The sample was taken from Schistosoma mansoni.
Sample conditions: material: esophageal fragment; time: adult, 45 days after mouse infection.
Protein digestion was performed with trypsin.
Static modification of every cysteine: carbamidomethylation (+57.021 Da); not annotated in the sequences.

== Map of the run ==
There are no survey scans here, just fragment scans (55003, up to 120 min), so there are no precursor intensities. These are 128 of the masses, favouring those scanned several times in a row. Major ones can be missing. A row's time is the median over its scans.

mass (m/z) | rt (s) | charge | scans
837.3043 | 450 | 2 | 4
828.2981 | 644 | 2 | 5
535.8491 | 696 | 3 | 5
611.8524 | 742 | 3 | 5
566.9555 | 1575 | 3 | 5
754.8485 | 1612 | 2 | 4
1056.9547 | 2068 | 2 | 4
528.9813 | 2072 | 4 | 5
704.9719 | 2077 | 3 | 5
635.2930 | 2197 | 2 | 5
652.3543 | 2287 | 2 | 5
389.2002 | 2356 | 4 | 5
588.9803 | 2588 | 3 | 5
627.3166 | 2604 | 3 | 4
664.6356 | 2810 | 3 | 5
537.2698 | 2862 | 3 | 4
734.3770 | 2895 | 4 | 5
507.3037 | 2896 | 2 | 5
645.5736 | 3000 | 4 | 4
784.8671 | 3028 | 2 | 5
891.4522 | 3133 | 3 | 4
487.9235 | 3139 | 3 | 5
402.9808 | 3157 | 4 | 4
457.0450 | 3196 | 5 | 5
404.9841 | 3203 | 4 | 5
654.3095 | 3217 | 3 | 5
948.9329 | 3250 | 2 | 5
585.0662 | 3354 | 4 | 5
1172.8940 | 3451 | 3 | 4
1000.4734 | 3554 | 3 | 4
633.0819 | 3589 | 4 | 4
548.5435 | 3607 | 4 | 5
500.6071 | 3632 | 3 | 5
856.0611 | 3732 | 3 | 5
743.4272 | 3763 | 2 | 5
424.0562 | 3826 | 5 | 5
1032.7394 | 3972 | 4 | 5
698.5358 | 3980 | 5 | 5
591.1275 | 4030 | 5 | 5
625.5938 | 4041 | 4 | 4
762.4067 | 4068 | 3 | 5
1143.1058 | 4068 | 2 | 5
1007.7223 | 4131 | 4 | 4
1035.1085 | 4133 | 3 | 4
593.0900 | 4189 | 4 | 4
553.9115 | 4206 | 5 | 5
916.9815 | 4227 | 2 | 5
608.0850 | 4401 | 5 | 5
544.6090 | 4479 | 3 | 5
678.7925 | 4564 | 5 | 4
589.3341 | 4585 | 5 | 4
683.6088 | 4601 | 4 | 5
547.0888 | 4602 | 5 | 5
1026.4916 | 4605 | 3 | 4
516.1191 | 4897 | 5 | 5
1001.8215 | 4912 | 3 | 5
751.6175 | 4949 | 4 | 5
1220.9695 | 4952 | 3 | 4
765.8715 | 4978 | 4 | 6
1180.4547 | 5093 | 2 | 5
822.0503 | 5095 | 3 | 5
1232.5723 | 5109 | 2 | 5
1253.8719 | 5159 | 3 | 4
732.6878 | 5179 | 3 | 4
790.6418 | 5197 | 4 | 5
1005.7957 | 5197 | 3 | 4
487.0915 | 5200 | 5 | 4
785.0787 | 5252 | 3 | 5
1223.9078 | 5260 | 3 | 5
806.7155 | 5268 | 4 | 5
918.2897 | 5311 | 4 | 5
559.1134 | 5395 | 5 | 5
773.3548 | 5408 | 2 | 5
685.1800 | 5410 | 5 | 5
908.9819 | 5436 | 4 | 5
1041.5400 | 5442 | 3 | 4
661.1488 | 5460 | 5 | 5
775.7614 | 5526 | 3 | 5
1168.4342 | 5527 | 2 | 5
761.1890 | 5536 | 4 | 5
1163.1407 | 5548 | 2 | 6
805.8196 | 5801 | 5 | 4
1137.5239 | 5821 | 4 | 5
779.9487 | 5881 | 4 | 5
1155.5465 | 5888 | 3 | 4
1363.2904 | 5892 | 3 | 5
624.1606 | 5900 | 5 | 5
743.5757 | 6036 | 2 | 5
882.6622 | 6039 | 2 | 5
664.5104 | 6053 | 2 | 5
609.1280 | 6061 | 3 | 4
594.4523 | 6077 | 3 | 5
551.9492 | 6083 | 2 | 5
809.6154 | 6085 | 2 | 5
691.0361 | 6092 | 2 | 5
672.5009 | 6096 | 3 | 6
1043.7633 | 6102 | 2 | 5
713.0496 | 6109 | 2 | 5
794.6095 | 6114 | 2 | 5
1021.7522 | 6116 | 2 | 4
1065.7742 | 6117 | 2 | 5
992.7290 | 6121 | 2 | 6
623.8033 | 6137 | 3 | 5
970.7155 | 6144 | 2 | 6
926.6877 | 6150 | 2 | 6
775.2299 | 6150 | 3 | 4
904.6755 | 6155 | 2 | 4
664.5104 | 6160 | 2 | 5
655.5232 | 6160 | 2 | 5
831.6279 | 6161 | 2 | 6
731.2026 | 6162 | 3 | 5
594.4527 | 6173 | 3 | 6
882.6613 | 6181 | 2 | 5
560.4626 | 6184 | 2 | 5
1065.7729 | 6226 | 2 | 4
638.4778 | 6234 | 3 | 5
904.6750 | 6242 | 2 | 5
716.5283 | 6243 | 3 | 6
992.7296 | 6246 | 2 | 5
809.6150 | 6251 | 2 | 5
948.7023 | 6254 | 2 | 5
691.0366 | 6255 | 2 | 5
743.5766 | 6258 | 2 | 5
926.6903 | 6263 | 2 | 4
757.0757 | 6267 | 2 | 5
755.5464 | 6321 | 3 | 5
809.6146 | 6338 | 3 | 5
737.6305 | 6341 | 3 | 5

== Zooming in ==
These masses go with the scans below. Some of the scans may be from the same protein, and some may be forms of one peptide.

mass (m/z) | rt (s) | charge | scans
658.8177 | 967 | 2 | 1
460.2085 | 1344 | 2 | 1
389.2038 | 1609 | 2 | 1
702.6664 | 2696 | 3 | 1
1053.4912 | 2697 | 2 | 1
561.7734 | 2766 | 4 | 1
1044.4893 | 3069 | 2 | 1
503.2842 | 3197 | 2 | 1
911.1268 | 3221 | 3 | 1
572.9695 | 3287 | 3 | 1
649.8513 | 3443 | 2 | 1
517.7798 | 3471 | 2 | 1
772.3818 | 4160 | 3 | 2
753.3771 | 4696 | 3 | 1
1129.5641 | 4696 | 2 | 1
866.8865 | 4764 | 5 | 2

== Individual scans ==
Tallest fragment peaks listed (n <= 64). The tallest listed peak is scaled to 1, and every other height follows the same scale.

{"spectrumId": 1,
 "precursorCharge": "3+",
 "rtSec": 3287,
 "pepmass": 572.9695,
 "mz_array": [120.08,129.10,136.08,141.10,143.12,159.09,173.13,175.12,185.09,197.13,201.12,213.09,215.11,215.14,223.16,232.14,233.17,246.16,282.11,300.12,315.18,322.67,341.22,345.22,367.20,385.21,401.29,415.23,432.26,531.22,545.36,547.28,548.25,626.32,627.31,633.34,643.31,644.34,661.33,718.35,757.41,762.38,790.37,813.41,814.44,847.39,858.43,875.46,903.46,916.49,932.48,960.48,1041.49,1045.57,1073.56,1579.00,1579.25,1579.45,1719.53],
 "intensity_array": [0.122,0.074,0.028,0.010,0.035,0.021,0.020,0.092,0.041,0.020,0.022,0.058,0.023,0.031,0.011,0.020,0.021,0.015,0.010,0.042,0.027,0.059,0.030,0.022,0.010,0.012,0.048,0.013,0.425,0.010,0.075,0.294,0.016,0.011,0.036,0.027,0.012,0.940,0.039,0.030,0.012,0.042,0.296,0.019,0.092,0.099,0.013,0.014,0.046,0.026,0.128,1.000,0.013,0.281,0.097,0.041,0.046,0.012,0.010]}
Ion assignments: 175.12 = y1 +R; 232.14 = y2 +G; 345.22 = y3 +I; 432.26 = y4 +S; 547.28 = y5 +D; 644.34 = y6 +P; 322.67 = y6++; 814.44 = y8 +GI; 548.25 = b4; 661.33 = b5 +I; 790.37 = b6 +E; 903.46 = b7 +I; 960.48 = b8 +G; 1073.56 = b9 +I; 215.11 = y2-NH3; 415.23 = y4-NH3; 626.32 = y6-H2O; 627.31 = y6-NH3; 531.22 = b4-NH3; 633.34 = a5; 762.38 = a6; 875.46 = a7; 932.48 = a8; 1045.57 = a9; 173.13 = internal SI-CO; 185.09 = internal PD-CO; 201.12 = internal SI; 213.09 = internal PD; 282.11 = internal PDS-H2O; 300.12 = internal PDS; 120.08 = imm(F)
Best match: FDREIEIGIPDSIGR [99%]
Protein: vesicle-fusing ATPase (G4M0P7)

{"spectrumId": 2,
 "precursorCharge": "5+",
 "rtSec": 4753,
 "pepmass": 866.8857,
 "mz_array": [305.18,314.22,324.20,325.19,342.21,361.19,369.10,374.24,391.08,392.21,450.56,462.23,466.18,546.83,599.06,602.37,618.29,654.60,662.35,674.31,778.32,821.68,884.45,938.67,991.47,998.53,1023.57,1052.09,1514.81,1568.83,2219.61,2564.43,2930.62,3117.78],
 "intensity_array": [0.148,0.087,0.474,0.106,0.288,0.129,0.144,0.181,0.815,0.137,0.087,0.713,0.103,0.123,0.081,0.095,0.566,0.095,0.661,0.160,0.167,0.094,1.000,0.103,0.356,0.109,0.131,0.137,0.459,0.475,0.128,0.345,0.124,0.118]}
Ion assignments: 462.23 = y4; 674.31 = y6 +PD; 884.45 = y8 +PL; 1514.81 = y13; 342.21 = b3 +KNV; 602.37 = b5 +FI; 324.20 = b3-H2O; 325.19 = b3-NH3; 314.22 = a3; 361.19 = internal NVF; 374.24 = internal FII
Best match: KNVFIIGATNRPDIIDGAILRPGRLDQLIYIPLPDEASR [60%] / something unlisted [40%]
Protein: vesicle-fusing ATPase (G4M0P7), if the peptide is right

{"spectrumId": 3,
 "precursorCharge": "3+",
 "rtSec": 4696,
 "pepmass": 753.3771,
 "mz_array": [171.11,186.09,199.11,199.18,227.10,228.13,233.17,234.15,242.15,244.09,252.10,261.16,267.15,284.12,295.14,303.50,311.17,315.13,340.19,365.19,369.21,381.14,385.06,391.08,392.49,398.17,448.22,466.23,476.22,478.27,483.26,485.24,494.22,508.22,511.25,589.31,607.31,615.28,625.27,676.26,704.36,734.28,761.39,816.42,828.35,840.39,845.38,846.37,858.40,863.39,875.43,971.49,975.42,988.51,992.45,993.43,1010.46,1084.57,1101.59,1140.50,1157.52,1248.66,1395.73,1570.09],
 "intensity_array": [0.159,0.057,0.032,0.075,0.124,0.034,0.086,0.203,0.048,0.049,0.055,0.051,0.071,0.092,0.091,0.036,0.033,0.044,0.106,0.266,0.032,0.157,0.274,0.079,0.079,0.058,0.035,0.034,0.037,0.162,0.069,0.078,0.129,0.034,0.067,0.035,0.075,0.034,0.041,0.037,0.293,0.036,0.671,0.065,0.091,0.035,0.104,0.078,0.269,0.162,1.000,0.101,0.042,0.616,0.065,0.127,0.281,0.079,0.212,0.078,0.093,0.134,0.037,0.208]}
Ion assignments: 234.15 = y2 +SK; 365.19 = y3 +M; 478.27 = y4 +I; 607.31 = y5 +E; 704.36 = y6 +P; 761.39 = y7 +G; 875.43 = y8 +N; 988.51 = y9 +I; 1101.59 = y10 +L; 1248.66 = y11 +F; 1395.73 = y12 +F; 171.11 = b2 +AV; 242.15 = b3 +A; 485.24 = b5 +NE; 863.39 = b9; 1010.46 = b10 +F; 1157.52 = b11 +F; 589.31 = y5-H2O; 858.40 = y8-NH3; 971.49 = y9-NH3; 1084.57 = y10-NH3; 845.38 = b9-H2O; 846.37 = b9-NH3; 992.45 = b10-H2O; 993.43 = b10-NH3; 1140.50 = b11-NH3; 186.09 = internal AN; 199.11 = internal PE-CO; 227.10 = internal PE; 228.13 = internal IN; 233.17 = internal FL-CO; 244.09 = internal NE; 261.16 = internal FL; 267.15 = internal FF-CO; 284.12 = internal GPE; 295.14 = internal FF; 315.13 = internal ANE; 340.19 = internal PEI; 398.17 = internal NGPE
Best match: AVANESGSFFFLINGPEIMSK [99%]
Protein: vesicle-fusing ATPase (G4M0P7)

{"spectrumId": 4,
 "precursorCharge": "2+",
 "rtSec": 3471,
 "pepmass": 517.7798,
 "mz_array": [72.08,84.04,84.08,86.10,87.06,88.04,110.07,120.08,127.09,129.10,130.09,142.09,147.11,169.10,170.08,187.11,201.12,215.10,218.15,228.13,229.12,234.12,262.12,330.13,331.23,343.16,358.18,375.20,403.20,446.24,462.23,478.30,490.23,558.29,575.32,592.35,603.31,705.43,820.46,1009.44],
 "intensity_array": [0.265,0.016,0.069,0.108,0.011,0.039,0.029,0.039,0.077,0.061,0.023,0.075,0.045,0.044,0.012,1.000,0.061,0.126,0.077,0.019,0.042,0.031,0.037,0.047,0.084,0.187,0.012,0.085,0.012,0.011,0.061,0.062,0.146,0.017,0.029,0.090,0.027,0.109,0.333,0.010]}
Ion assignments: 147.11 = y1 +K; 218.15 = y2 +A; 331.23 = y3 +L; 478.30 = y4 +F; 592.35 = y5 +N; 705.43 = y6 +I; 820.46 = y7 +D; 215.10 = b2 +DV; 330.13 = b3 +D; 129.10 = y1-H2O; 130.09 = y1-NH3; 201.12 = y2-NH3; 575.32 = y5-NH3; 88.04 = a1; 187.11 = a2; 228.13 = internal IN; 229.12 = internal DI; 234.12 = internal NF-CO; 262.12 = internal NF; 343.16 = internal DIN; 375.20 = internal INF; 446.24 = internal NFLA; 490.23 = internal DINF; 72.08 = imm(V); 84.08 = imm(K-NH3); 86.10 = imm(L/I); 87.06 = imm(N); 120.08 = imm(F)
Best match: DVDINFLAK [99%]
Protein: vesicle-fusing ATPase (G4M0P7)

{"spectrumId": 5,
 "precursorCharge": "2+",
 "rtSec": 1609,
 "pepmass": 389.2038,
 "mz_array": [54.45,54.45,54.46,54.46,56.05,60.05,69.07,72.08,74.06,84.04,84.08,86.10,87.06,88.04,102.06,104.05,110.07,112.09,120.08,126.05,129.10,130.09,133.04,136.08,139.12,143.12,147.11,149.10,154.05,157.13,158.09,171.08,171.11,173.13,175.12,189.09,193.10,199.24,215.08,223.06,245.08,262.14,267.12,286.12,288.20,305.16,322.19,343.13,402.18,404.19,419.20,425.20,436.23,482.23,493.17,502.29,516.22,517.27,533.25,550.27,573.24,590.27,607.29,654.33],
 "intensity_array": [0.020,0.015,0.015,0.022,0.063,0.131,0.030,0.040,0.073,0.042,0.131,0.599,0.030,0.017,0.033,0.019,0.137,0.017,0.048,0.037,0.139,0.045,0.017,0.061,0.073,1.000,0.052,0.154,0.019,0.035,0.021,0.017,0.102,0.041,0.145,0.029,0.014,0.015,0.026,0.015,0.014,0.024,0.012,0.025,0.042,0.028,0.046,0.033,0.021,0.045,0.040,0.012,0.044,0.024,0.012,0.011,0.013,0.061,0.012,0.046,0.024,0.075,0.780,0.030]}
Ion assignments: 175.12 = y1 +R; 322.19 = y2 +F; 436.23 = y3 +N; 550.27 = y4 +N; 607.29 = y5 +G; 171.11 = b2 +GI; 158.09 = y1-NH3; 305.16 = y2-NH3; 419.20 = y3-NH3; 533.25 = y4-NH3; 590.27 = y5-NH3; 143.12 = a2; 286.12 = internal GNN; 86.10 = imm(L/I); 87.06 = imm(N); 112.09 = imm(R-NH3); 120.08 = imm(F)
Best match: GIGNNFR [99%]
Protein: vesicle-fusing ATPase (G4M0P7)

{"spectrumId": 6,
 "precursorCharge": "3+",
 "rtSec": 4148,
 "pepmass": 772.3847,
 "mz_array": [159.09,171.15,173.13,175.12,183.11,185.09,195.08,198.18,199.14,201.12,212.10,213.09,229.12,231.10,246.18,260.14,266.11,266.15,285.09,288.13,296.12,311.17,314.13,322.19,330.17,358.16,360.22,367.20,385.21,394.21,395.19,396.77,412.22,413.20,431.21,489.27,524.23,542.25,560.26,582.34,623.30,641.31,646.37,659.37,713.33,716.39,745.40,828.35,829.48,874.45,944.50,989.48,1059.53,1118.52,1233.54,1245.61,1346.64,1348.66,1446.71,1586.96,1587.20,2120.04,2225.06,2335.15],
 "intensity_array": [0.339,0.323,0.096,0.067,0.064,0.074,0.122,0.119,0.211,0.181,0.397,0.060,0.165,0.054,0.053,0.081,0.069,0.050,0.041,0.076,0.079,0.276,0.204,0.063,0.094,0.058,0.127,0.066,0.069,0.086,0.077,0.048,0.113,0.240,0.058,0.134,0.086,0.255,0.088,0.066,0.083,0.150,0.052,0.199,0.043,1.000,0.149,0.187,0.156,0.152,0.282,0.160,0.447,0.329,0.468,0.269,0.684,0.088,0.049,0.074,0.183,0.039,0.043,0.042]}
Ion assignments: 246.18 = y2 +VK; 360.22 = y3 +N; 489.27 = y4 +E; 659.37 = y6 +GL; 716.39 = y7 +G; 829.48 = y8 +I; 944.50 = y9 +D; 1059.53 = y10 +D; 1245.61 = y11 +W; 623.30 = y11++; 231.10 = b2 +ET; 431.21 = b4 +TV; 560.26 = b5 +E; 213.09 = b2-H2O; 314.13 = b3-H2O; 413.20 = b4-H2O; 542.25 = b5-H2O; 641.31 = b6-H2O; 173.13 = internal TV-CO; 183.11 = internal TV-H2O; 201.12 = internal TV; 212.10 = internal PN; 229.12 = internal VE; 260.14 = internal TW-CO; 288.13 = internal TW; 311.17 = internal VPN; 330.17 = internal TVE; 412.22 = internal PNVT; 713.33 = internal PNVTWD; 159.09 = imm(W)
Best match: ETTVEVPNVTWDDIGGLENVK [99%]
Protein: vesicle-fusing ATPase (G4M0P7)

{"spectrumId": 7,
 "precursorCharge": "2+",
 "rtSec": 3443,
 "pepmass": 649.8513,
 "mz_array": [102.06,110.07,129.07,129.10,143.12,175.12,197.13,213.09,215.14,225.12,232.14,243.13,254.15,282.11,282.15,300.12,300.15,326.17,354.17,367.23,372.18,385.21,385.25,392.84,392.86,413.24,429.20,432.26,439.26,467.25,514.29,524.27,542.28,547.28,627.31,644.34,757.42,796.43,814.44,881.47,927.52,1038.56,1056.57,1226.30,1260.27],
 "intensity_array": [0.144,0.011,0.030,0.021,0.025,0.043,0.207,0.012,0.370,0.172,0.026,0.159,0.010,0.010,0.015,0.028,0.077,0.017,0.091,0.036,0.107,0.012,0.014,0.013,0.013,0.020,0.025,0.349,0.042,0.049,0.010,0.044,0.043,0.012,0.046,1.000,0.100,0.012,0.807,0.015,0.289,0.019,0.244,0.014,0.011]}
Compared with scan 1, the neutral mass is about 418.20 Da lighter. The peaks in common include scan 1's y1, y2, y4, y5, y6 and y8. Shifted by that mass: scan 1's b5 to 243.13 (b2 here), b6 to 372.18 (b3 here), b8 to 542.28 (b5 here).
Ion assignments: 175.12 = y1 +R; 232.14 = y2 +G; 432.26 = y4 +SI; 547.28 = y5 +D; 644.34 = y6 +P; 757.42 = y7 +I; 814.44 = y8 +G; 927.52 = y9 +I; 1056.57 = y10 +E; 243.13 = b2 +EI; 372.18 = b3 +E; 542.28 = b5 +IG; 627.31 = y6-NH3; 796.43 = y8-H2O; 1038.56 = y10-H2O; 225.12 = b2-H2O; 354.17 = b3-H2O; 467.25 = b4-H2O; 524.27 = b5-H2O; 102.06 = a1; 215.14 = a2; 514.29 = a5; 213.09 = internal PD; 282.11 = internal PDS-H2O; 282.15 = internal EIG-H2O; 300.12 = internal PDS; 300.15 = internal EIG; 326.17 = internal IPD; 413.24 = internal IEIG
Best match: EIEIGIPDSIGR [99%]
Protein: vesicle-fusing ATPase (G4M0P7)

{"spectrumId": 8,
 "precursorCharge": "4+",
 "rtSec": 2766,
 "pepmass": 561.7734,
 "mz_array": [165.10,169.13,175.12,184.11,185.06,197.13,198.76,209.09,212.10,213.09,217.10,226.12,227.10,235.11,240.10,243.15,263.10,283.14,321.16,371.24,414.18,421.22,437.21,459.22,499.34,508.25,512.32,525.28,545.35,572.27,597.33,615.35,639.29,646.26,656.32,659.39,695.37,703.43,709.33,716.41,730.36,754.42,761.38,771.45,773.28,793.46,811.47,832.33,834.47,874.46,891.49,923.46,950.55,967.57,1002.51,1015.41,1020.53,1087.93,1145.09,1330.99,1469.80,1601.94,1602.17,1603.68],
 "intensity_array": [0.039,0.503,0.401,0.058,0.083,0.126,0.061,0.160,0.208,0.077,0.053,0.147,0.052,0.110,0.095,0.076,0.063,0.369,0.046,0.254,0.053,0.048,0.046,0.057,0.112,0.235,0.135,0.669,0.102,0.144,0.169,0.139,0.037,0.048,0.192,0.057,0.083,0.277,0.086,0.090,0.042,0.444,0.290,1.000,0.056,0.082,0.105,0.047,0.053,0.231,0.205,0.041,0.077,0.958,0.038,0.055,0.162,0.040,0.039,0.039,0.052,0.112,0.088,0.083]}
Ion assignments: 175.12 = y1 +R; 545.35 = y4 +ITR; 771.45 = y6 +PE; 967.57 = y8 +PV; 730.36 = y12++; 243.15 = b2 +NK; 525.28 = b5 +PNA; 656.32 = b6 +M; 1015.41 = b9 +EDD; 754.42 = y6-NH3; 950.55 = y8-NH3; 226.12 = b2-NH3; 437.21 = b4-NH3; 508.25 = b5-NH3; 639.29 = b6-NH3; 169.13 = internal PV-CO; 184.11 = internal PN-CO; 197.13 = internal PV; 209.09 = internal PE-H2O; 212.10 = internal PN; 213.09 = internal DP; 227.10 = internal PE; 235.11 = internal DF-CO; 263.10 = internal DF; 283.14 = internal PNA; 371.24 = internal ITR; 414.18 = internal PNAM; 597.33 = internal PEITR
Best match: NKPNAMEDDFDPVPEITRR [99%]
Protein: vesicle-fusing ATPase (G4M0P7)

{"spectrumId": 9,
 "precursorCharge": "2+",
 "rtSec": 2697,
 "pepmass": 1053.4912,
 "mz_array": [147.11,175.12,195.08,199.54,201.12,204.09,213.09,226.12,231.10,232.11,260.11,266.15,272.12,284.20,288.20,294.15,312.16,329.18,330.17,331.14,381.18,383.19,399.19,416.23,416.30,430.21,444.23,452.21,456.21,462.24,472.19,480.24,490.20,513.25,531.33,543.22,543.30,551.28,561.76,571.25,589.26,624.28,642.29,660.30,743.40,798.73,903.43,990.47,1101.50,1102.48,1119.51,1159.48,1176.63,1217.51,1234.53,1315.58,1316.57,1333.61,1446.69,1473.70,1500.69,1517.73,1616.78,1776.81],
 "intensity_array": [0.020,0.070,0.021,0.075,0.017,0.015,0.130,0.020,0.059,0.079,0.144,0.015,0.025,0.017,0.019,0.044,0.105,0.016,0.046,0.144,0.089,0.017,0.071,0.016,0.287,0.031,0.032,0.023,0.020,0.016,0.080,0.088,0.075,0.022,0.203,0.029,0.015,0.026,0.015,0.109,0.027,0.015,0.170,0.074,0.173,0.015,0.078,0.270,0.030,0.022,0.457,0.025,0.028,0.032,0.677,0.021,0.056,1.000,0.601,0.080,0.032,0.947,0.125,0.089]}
Ion assignments: 175.12 = y1 +R; 288.20 = y2 +I; 416.30 = y3 +K; 531.33 = y4 +D; 743.40 = y6 +PD; 903.43 = y7 +C; 990.47 = y8 +S; 1119.51 = y9 +E; 1234.53 = y10 +D; 1333.61 = y11 +V; 1446.69 = y12 +I; 1517.73 = y13 +A; 1616.78 = y14 +V; 1776.81 = y15 +C; 231.10 = b2 +ET; 330.17 = b3 +V; 490.20 = b4 +C; 589.26 = b5 +V; 660.30 = b6 +A; 1101.50 = y9-H2O; 1102.48 = y9-NH3; 1217.51 = y10-NH3; 1315.58 = y11-H2O; 1316.57 = y11-NH3; 1500.69 = y13-NH3; 213.09 = b2-H2O; 312.16 = b3-H2O; 472.19 = b4-H2O; 571.25 = b5-H2O; 642.29 = b6-H2O; 201.12 = internal TV; 232.11 = internal VC-CO; 260.11 = internal VC; 284.20 = internal VAI; 331.14 = internal CVA; 430.21 = internal VCVA; 444.23 = internal CVAI; 456.21 = internal PDDK
Best match: ETVCVAIVDESCPDDKIR [99%]
Protein: vesicle-fusing ATPase (G4M0P7)

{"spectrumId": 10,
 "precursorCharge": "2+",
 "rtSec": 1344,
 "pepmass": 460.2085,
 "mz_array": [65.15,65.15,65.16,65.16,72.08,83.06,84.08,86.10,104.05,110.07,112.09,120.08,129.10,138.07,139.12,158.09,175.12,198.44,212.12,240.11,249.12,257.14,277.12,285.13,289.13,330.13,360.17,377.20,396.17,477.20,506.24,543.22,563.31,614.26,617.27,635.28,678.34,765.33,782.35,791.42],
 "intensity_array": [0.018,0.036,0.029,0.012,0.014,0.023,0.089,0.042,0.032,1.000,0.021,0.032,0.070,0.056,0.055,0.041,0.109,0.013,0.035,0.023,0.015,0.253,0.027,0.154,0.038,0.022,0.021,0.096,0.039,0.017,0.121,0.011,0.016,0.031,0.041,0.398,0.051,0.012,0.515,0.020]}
Ion assignments: 175.12 = y1 +R; 377.20 = y3 +AM; 506.24 = y4 +E; 635.28 = y5 +E; 782.35 = y6 +F; 285.13 = b2 +HF; 543.22 = b4 +EE; 614.26 = b5 +A; 158.09 = y1-NH3; 289.13 = y2-NH3; 360.17 = y3-NH3; 617.27 = y5-H2O; 765.33 = y6-NH3; 396.17 = b3-H2O; 257.14 = a2; 249.12 = internal FE-CO; 277.12 = internal FE; 330.13 = internal EEA; 477.20 = internal FEEA; 104.05 = imm(M); 110.07 = imm(H); 112.09 = imm(R-NH3); 120.08 = imm(F)
Best match: HFEEAMR [99%]
Protein: vesicle-fusing ATPase (G4M0P7)

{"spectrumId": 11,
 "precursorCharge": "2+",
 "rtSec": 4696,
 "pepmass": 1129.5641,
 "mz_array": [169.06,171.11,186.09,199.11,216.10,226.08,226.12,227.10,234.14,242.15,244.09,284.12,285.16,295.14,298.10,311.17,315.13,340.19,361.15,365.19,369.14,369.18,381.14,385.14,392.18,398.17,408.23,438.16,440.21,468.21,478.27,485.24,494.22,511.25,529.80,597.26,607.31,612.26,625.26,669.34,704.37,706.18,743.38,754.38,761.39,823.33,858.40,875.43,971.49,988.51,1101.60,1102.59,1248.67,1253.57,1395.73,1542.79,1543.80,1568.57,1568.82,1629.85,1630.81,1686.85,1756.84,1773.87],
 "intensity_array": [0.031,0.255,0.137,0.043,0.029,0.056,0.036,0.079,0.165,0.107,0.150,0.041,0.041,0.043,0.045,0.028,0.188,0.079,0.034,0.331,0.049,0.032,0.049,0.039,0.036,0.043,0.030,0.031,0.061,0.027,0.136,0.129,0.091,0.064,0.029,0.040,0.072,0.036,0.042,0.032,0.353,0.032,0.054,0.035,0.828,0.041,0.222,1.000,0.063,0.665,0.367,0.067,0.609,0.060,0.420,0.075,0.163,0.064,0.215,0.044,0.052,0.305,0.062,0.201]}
The same neutral mass as scan 3, in a different charge state and at about the same time. Shared peaks include that scan's y5, y6, y7, y8, y9, y10, y11 and y12.
Ion assignments: 234.14 = y2 +SK; 365.19 = y3 +M; 478.27 = y4 +I; 607.31 = y5 +E; 704.37 = y6 +P; 761.39 = y7 +G; 875.43 = y8 +N; 988.51 = y9 +I; 1101.60 = y10 +L; 1248.67 = y11 +F; 1395.73 = y12 +F; 1542.79 = y13 +F; 1629.85 = y14 +S; 1686.85 = y15 +G; 171.11 = b2 +AV; 242.15 = b3 +A; 485.24 = b5 +NE; 743.38 = y7-H2O; 858.40 = y8-NH3; 971.49 = y9-NH3; 468.21 = b5-NH3; 612.26 = b7-NH3; 1253.57 = b12-NH3; 186.09 = internal AN; 199.11 = internal PE-CO; 216.10 = internal NE-CO; 226.08 = internal NE-H2O; 227.10 = internal PE; 244.09 = internal NE; 284.12 = internal GPE; 285.16 = internal VAN; 295.14 = internal FF; 315.13 = internal ANE; 340.19 = internal PEI; 398.17 = internal NGPE; 408.23 = internal FFL
Best match: AVANESGSFFFLINGPEIMSK [99%]
Protein: vesicle-fusing ATPase (G4M0P7)

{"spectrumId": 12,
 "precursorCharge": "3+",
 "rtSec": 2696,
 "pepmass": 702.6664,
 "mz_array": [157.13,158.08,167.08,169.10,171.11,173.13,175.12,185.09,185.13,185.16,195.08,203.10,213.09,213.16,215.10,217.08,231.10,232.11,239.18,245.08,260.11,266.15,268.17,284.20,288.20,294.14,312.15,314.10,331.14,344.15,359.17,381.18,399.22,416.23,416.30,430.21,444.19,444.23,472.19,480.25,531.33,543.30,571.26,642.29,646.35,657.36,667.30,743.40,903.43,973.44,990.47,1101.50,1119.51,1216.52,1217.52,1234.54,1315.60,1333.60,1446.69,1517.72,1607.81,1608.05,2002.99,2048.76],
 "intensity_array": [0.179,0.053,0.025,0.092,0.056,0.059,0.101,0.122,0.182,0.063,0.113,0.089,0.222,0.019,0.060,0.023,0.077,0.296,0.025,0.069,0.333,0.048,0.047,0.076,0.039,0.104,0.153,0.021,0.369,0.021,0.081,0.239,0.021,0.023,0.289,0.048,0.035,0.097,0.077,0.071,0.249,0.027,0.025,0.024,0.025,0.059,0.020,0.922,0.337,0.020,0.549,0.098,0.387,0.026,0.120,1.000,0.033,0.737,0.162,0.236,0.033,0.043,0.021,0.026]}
Same neutral mass as scan 9, at another charge and at about the same time. Shared peaks include that scan's y6, y7, y8, y9, y10, y11, y12 and y13.
Ion assignments: 175.12 = y1 +R; 288.20 = y2 +I; 416.30 = y3 +K; 531.33 = y4 +D; 646.35 = y5 +D; 743.40 = y6 +P; 903.43 = y7 +C; 990.47 = y8 +S; 1119.51 = y9 +E; 1234.54 = y10 +D; 1333.60 = y11 +V; 667.30 = y11++; 1446.69 = y12 +I; 1517.72 = y13 +A; 231.10 = b2 +ET; 973.44 = y8-NH3; 1101.50 = y9-H2O; 1216.52 = y10-H2O; 1217.52 = y10-NH3; 1315.60 = y11-H2O; 213.09 = b2-H2O; 312.15 = b3-H2O; 472.19 = b4-H2O; 571.26 = b5-H2O; 642.29 = b6-H2O; 203.10 = a2; 157.13 = internal AI-CO; 171.11 = internal VA; 185.13 = internal AI; 185.16 = internal IV-CO; 213.16 = internal IV; 215.10 = internal VD; 217.08 = internal ES; 232.11 = internal VC-CO; 245.08 = internal DE; 260.11 = internal VC; 284.20 = internal VAI; 331.14 = internal CVA; 344.15 = internal VDE; 359.17 = internal VCV; 399.22 = internal AIVD; 430.21 = internal VCVA; 444.23 = internal CVAI
Best match: ETVCVAIVDESCPDDKIR [99%]
Protein: vesicle-fusing ATPase (G4M0P7)

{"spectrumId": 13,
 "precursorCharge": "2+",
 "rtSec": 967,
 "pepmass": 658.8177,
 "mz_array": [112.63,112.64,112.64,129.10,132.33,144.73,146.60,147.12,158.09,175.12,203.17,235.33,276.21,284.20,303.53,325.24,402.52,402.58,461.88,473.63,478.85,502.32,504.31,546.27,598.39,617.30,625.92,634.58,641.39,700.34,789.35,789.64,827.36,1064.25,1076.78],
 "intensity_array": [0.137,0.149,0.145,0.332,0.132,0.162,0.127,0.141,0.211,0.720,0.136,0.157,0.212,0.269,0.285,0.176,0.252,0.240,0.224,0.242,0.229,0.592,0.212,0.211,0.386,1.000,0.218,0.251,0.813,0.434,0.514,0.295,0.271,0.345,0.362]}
Ion assignments: 175.12 = y1 +R; 546.27 = y6; 617.30 = y7 +A; 789.35 = y9 +GD; 700.34 = b8; 158.09 = y1-NH3
Best match: ARGGSVGDAGGAADR [90%]
Protein: vesicle-fusing ATPase (G4M0P7)

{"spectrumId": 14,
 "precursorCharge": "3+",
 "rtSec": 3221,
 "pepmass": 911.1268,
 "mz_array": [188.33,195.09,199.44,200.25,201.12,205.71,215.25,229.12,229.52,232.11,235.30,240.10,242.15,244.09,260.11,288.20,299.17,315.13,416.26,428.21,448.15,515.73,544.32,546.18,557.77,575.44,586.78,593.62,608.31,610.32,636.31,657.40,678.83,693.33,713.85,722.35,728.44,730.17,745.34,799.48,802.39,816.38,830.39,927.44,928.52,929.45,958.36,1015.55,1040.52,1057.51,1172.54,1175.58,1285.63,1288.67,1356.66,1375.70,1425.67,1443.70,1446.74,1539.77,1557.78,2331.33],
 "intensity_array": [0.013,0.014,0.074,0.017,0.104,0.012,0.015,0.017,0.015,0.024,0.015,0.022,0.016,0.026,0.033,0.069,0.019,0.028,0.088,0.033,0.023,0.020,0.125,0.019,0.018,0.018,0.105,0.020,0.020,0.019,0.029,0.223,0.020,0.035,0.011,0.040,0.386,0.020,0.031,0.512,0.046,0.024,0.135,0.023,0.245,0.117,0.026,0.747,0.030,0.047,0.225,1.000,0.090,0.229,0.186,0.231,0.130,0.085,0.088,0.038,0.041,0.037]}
Ion assignments: 288.20 = y2 +IR; 416.26 = y3 +Q; 544.32 = y4 +Q; 657.40 = y5 +L; 728.44 = y6 +A; 799.48 = y7 +A; 928.52 = y8 +E; 1015.55 = y9 +S; 1175.58 = y10 +C; 1288.67 = y11 +L; 1375.70 = y12 +S; 1446.74 = y13 +A; 299.17 = b3 +IAN; 428.21 = b4 +E; 636.31 = b6 +AH; 693.33 = b7 +G; 830.39 = b8 +H; 929.45 = b9 +V; 1057.51 = b11 +GA; 1172.54 = b12 +D; 586.78 = b12++; 1285.63 = b13 +L; 1356.66 = b14 +A; 678.83 = b14++; 1443.70 = b15 +S; 722.35 = b15++; 1425.67 = b15-H2O; 1539.77 = b16-NH3; 802.39 = a8; 195.09 = internal HG; 201.12 = internal SL; 229.12 = internal DL; 242.15 = internal LQ; 244.09 = internal NE; 315.13 = internal ANE; 448.15 = internal CSEA
Best match: IANEAHGHVGADLASLCSEAALQQIR [99%]
Protein: vesicle-fusing ATPase (G4M0P7)

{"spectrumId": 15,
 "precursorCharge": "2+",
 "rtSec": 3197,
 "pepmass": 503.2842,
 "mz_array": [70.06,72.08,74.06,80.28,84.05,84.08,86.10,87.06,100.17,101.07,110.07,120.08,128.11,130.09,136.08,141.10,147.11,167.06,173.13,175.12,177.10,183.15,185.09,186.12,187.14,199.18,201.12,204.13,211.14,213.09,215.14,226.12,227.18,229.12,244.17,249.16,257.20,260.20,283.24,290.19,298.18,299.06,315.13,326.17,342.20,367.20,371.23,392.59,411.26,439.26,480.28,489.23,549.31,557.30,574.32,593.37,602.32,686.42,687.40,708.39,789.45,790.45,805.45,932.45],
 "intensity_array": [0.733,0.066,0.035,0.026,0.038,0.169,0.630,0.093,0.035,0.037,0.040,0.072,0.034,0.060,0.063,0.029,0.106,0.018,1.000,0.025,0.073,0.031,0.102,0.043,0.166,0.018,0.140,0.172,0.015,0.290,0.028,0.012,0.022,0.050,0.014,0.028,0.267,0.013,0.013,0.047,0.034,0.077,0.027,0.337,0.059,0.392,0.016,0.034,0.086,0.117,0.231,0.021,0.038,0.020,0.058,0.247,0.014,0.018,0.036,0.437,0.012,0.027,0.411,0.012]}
Ion assignments: 147.11 = y1 +K; 204.13 = y2 +G; 367.20 = y3 +Y; 480.28 = y4 +L; 593.37 = y5 +I; 708.39 = y6 +D; 805.45 = y7 +P; 201.12 = b2 +SL; 298.18 = b3 +P; 130.09 = y1-NH3; 186.12 = y2-H2O; 173.13 = a2; 183.15 = internal LP-CO; 185.09 = internal PD-CO; 199.18 = internal IL-CO; 211.14 = internal LP; 213.09 = internal PD; 227.18 = internal IL; 229.12 = internal DI; 326.17 = internal LPD; 342.20 = internal DIL; 439.26 = internal LPDI; 602.32 = internal PDILY; 70.06 = imm(P); 84.08 = imm(K-NH3); 86.10 = imm(L/I); 136.08 = imm(Y)
Best match: SLPDILYGK [99%]
Protein: vesicle-fusing ATPase (G4M0P7)

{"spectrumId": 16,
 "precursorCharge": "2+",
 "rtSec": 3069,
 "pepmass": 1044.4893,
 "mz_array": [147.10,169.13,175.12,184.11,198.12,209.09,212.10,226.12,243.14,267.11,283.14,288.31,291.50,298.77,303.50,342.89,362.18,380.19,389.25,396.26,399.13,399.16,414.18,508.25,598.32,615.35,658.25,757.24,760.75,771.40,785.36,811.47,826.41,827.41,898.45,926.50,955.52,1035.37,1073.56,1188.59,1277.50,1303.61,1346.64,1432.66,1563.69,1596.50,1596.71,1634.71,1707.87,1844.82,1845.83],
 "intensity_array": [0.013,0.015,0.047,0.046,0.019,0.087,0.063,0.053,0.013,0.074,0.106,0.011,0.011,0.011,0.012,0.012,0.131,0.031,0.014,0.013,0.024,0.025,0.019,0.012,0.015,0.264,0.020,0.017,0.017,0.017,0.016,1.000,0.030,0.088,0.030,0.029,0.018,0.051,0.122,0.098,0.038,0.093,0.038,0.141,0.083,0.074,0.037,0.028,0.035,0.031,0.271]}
Compared with scan 8, this peptide measures about 156.10 Da lighter. The peaks in common include that scan's b2 and y1. Moved by the same mass: that scan's y4 to 389.25 (y3 here), y6 to 615.35 (y5 here), y8 to 811.47 (y7 here).
Ion assignments: 175.12 = y1 +R; 389.25 = y3 +IT; 615.35 = y5 +PE; 811.47 = y7 +PV; 926.50 = y8 +D; 1073.56 = y9 +F; 1188.59 = y10 +D; 1303.61 = y11 +D; 1432.66 = y12 +E; 1563.69 = y13 +M; 1634.71 = y14 +A; 1845.83 = y16 +PN; 243.14 = b2 +NK; 785.36 = b7; 1277.50 = b11; 598.32 = y5-NH3; 226.12 = b2-NH3; 508.25 = b5-NH3; 184.11 = internal PN-CO; 212.10 = internal PN; 283.14 = internal PNA; 414.18 = internal PNAM; 658.25 = internal PNAMED
Best match: NKPNAMEDDFDPVPEITR [99%]
Protein: vesicle-fusing ATPase (G4M0P7)

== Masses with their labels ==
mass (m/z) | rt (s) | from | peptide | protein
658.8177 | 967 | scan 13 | ARGGSVGDAGGAADR | vesicle-fusing ATPase (G4M0P7)
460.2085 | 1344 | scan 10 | HFEEAMR | vesicle-fusing ATPase (G4M0P7)
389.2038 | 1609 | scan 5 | GIGNNFR | vesicle-fusing ATPase (G4M0P7)
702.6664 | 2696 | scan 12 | ETVCVAIVDESCPDDKIR | vesicle-fusing ATPase (G4M0P7)
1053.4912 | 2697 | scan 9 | ETVCVAIVDESCPDDKIR | vesicle-fusing ATPase (G4M0P7)
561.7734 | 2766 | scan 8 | NKPNAMEDDFDPVPEITRR | vesicle-fusing ATPase (G4M0P7)
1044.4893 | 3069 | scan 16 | NKPNAMEDDFDPVPEITR | vesicle-fusing ATPase (G4M0P7)
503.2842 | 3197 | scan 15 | SLPDILYGK | vesicle-fusing ATPase (G4M0P7)
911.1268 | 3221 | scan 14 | IANEAHGHVGADLASLCSEAALQQIR | vesicle-fusing ATPase (G4M0P7)
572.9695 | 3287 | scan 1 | FDREIEIGIPDSIGR | vesicle-fusing ATPase (G4M0P7)
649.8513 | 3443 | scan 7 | EIEIGIPDSIGR | vesicle-fusing ATPase (G4M0P7)
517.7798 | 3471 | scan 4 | DVDINFLAK | vesicle-fusing ATPase (G4M0P7)
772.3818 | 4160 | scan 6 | ETTVEVPNVTWDDIGGLENVK | vesicle-fusing ATPase (G4M0P7)
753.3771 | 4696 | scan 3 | AVANESGSFFFLINGPEIMSK | vesicle-fusing ATPase (G4M0P7)
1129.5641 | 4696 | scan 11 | AVANESGSFFFLINGPEIMSK | vesicle-fusing ATPase (G4M0P7)
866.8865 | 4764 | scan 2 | KNVFIIGATNRPDIIDGAILRPGRLDQLIYIPLPDEASR (uncertain) | vesicle-fusing ATPase (G4M0P7), if the peptide is right

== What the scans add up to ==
- Scans 1, 3, 4, 5, 6, 7, 8, 9, 10, 11, 12, 13, 14, 15 and 16: 13 peptides of vesicle-fusing ATPase (G4M0P7). These scans cover residues 63-80, 101-109, 254-274, 360-374, 396-421, 463-483, 582-596, 666-674, 712-737 and 763-769 of its 803 residues. Scan 2 may belong here too.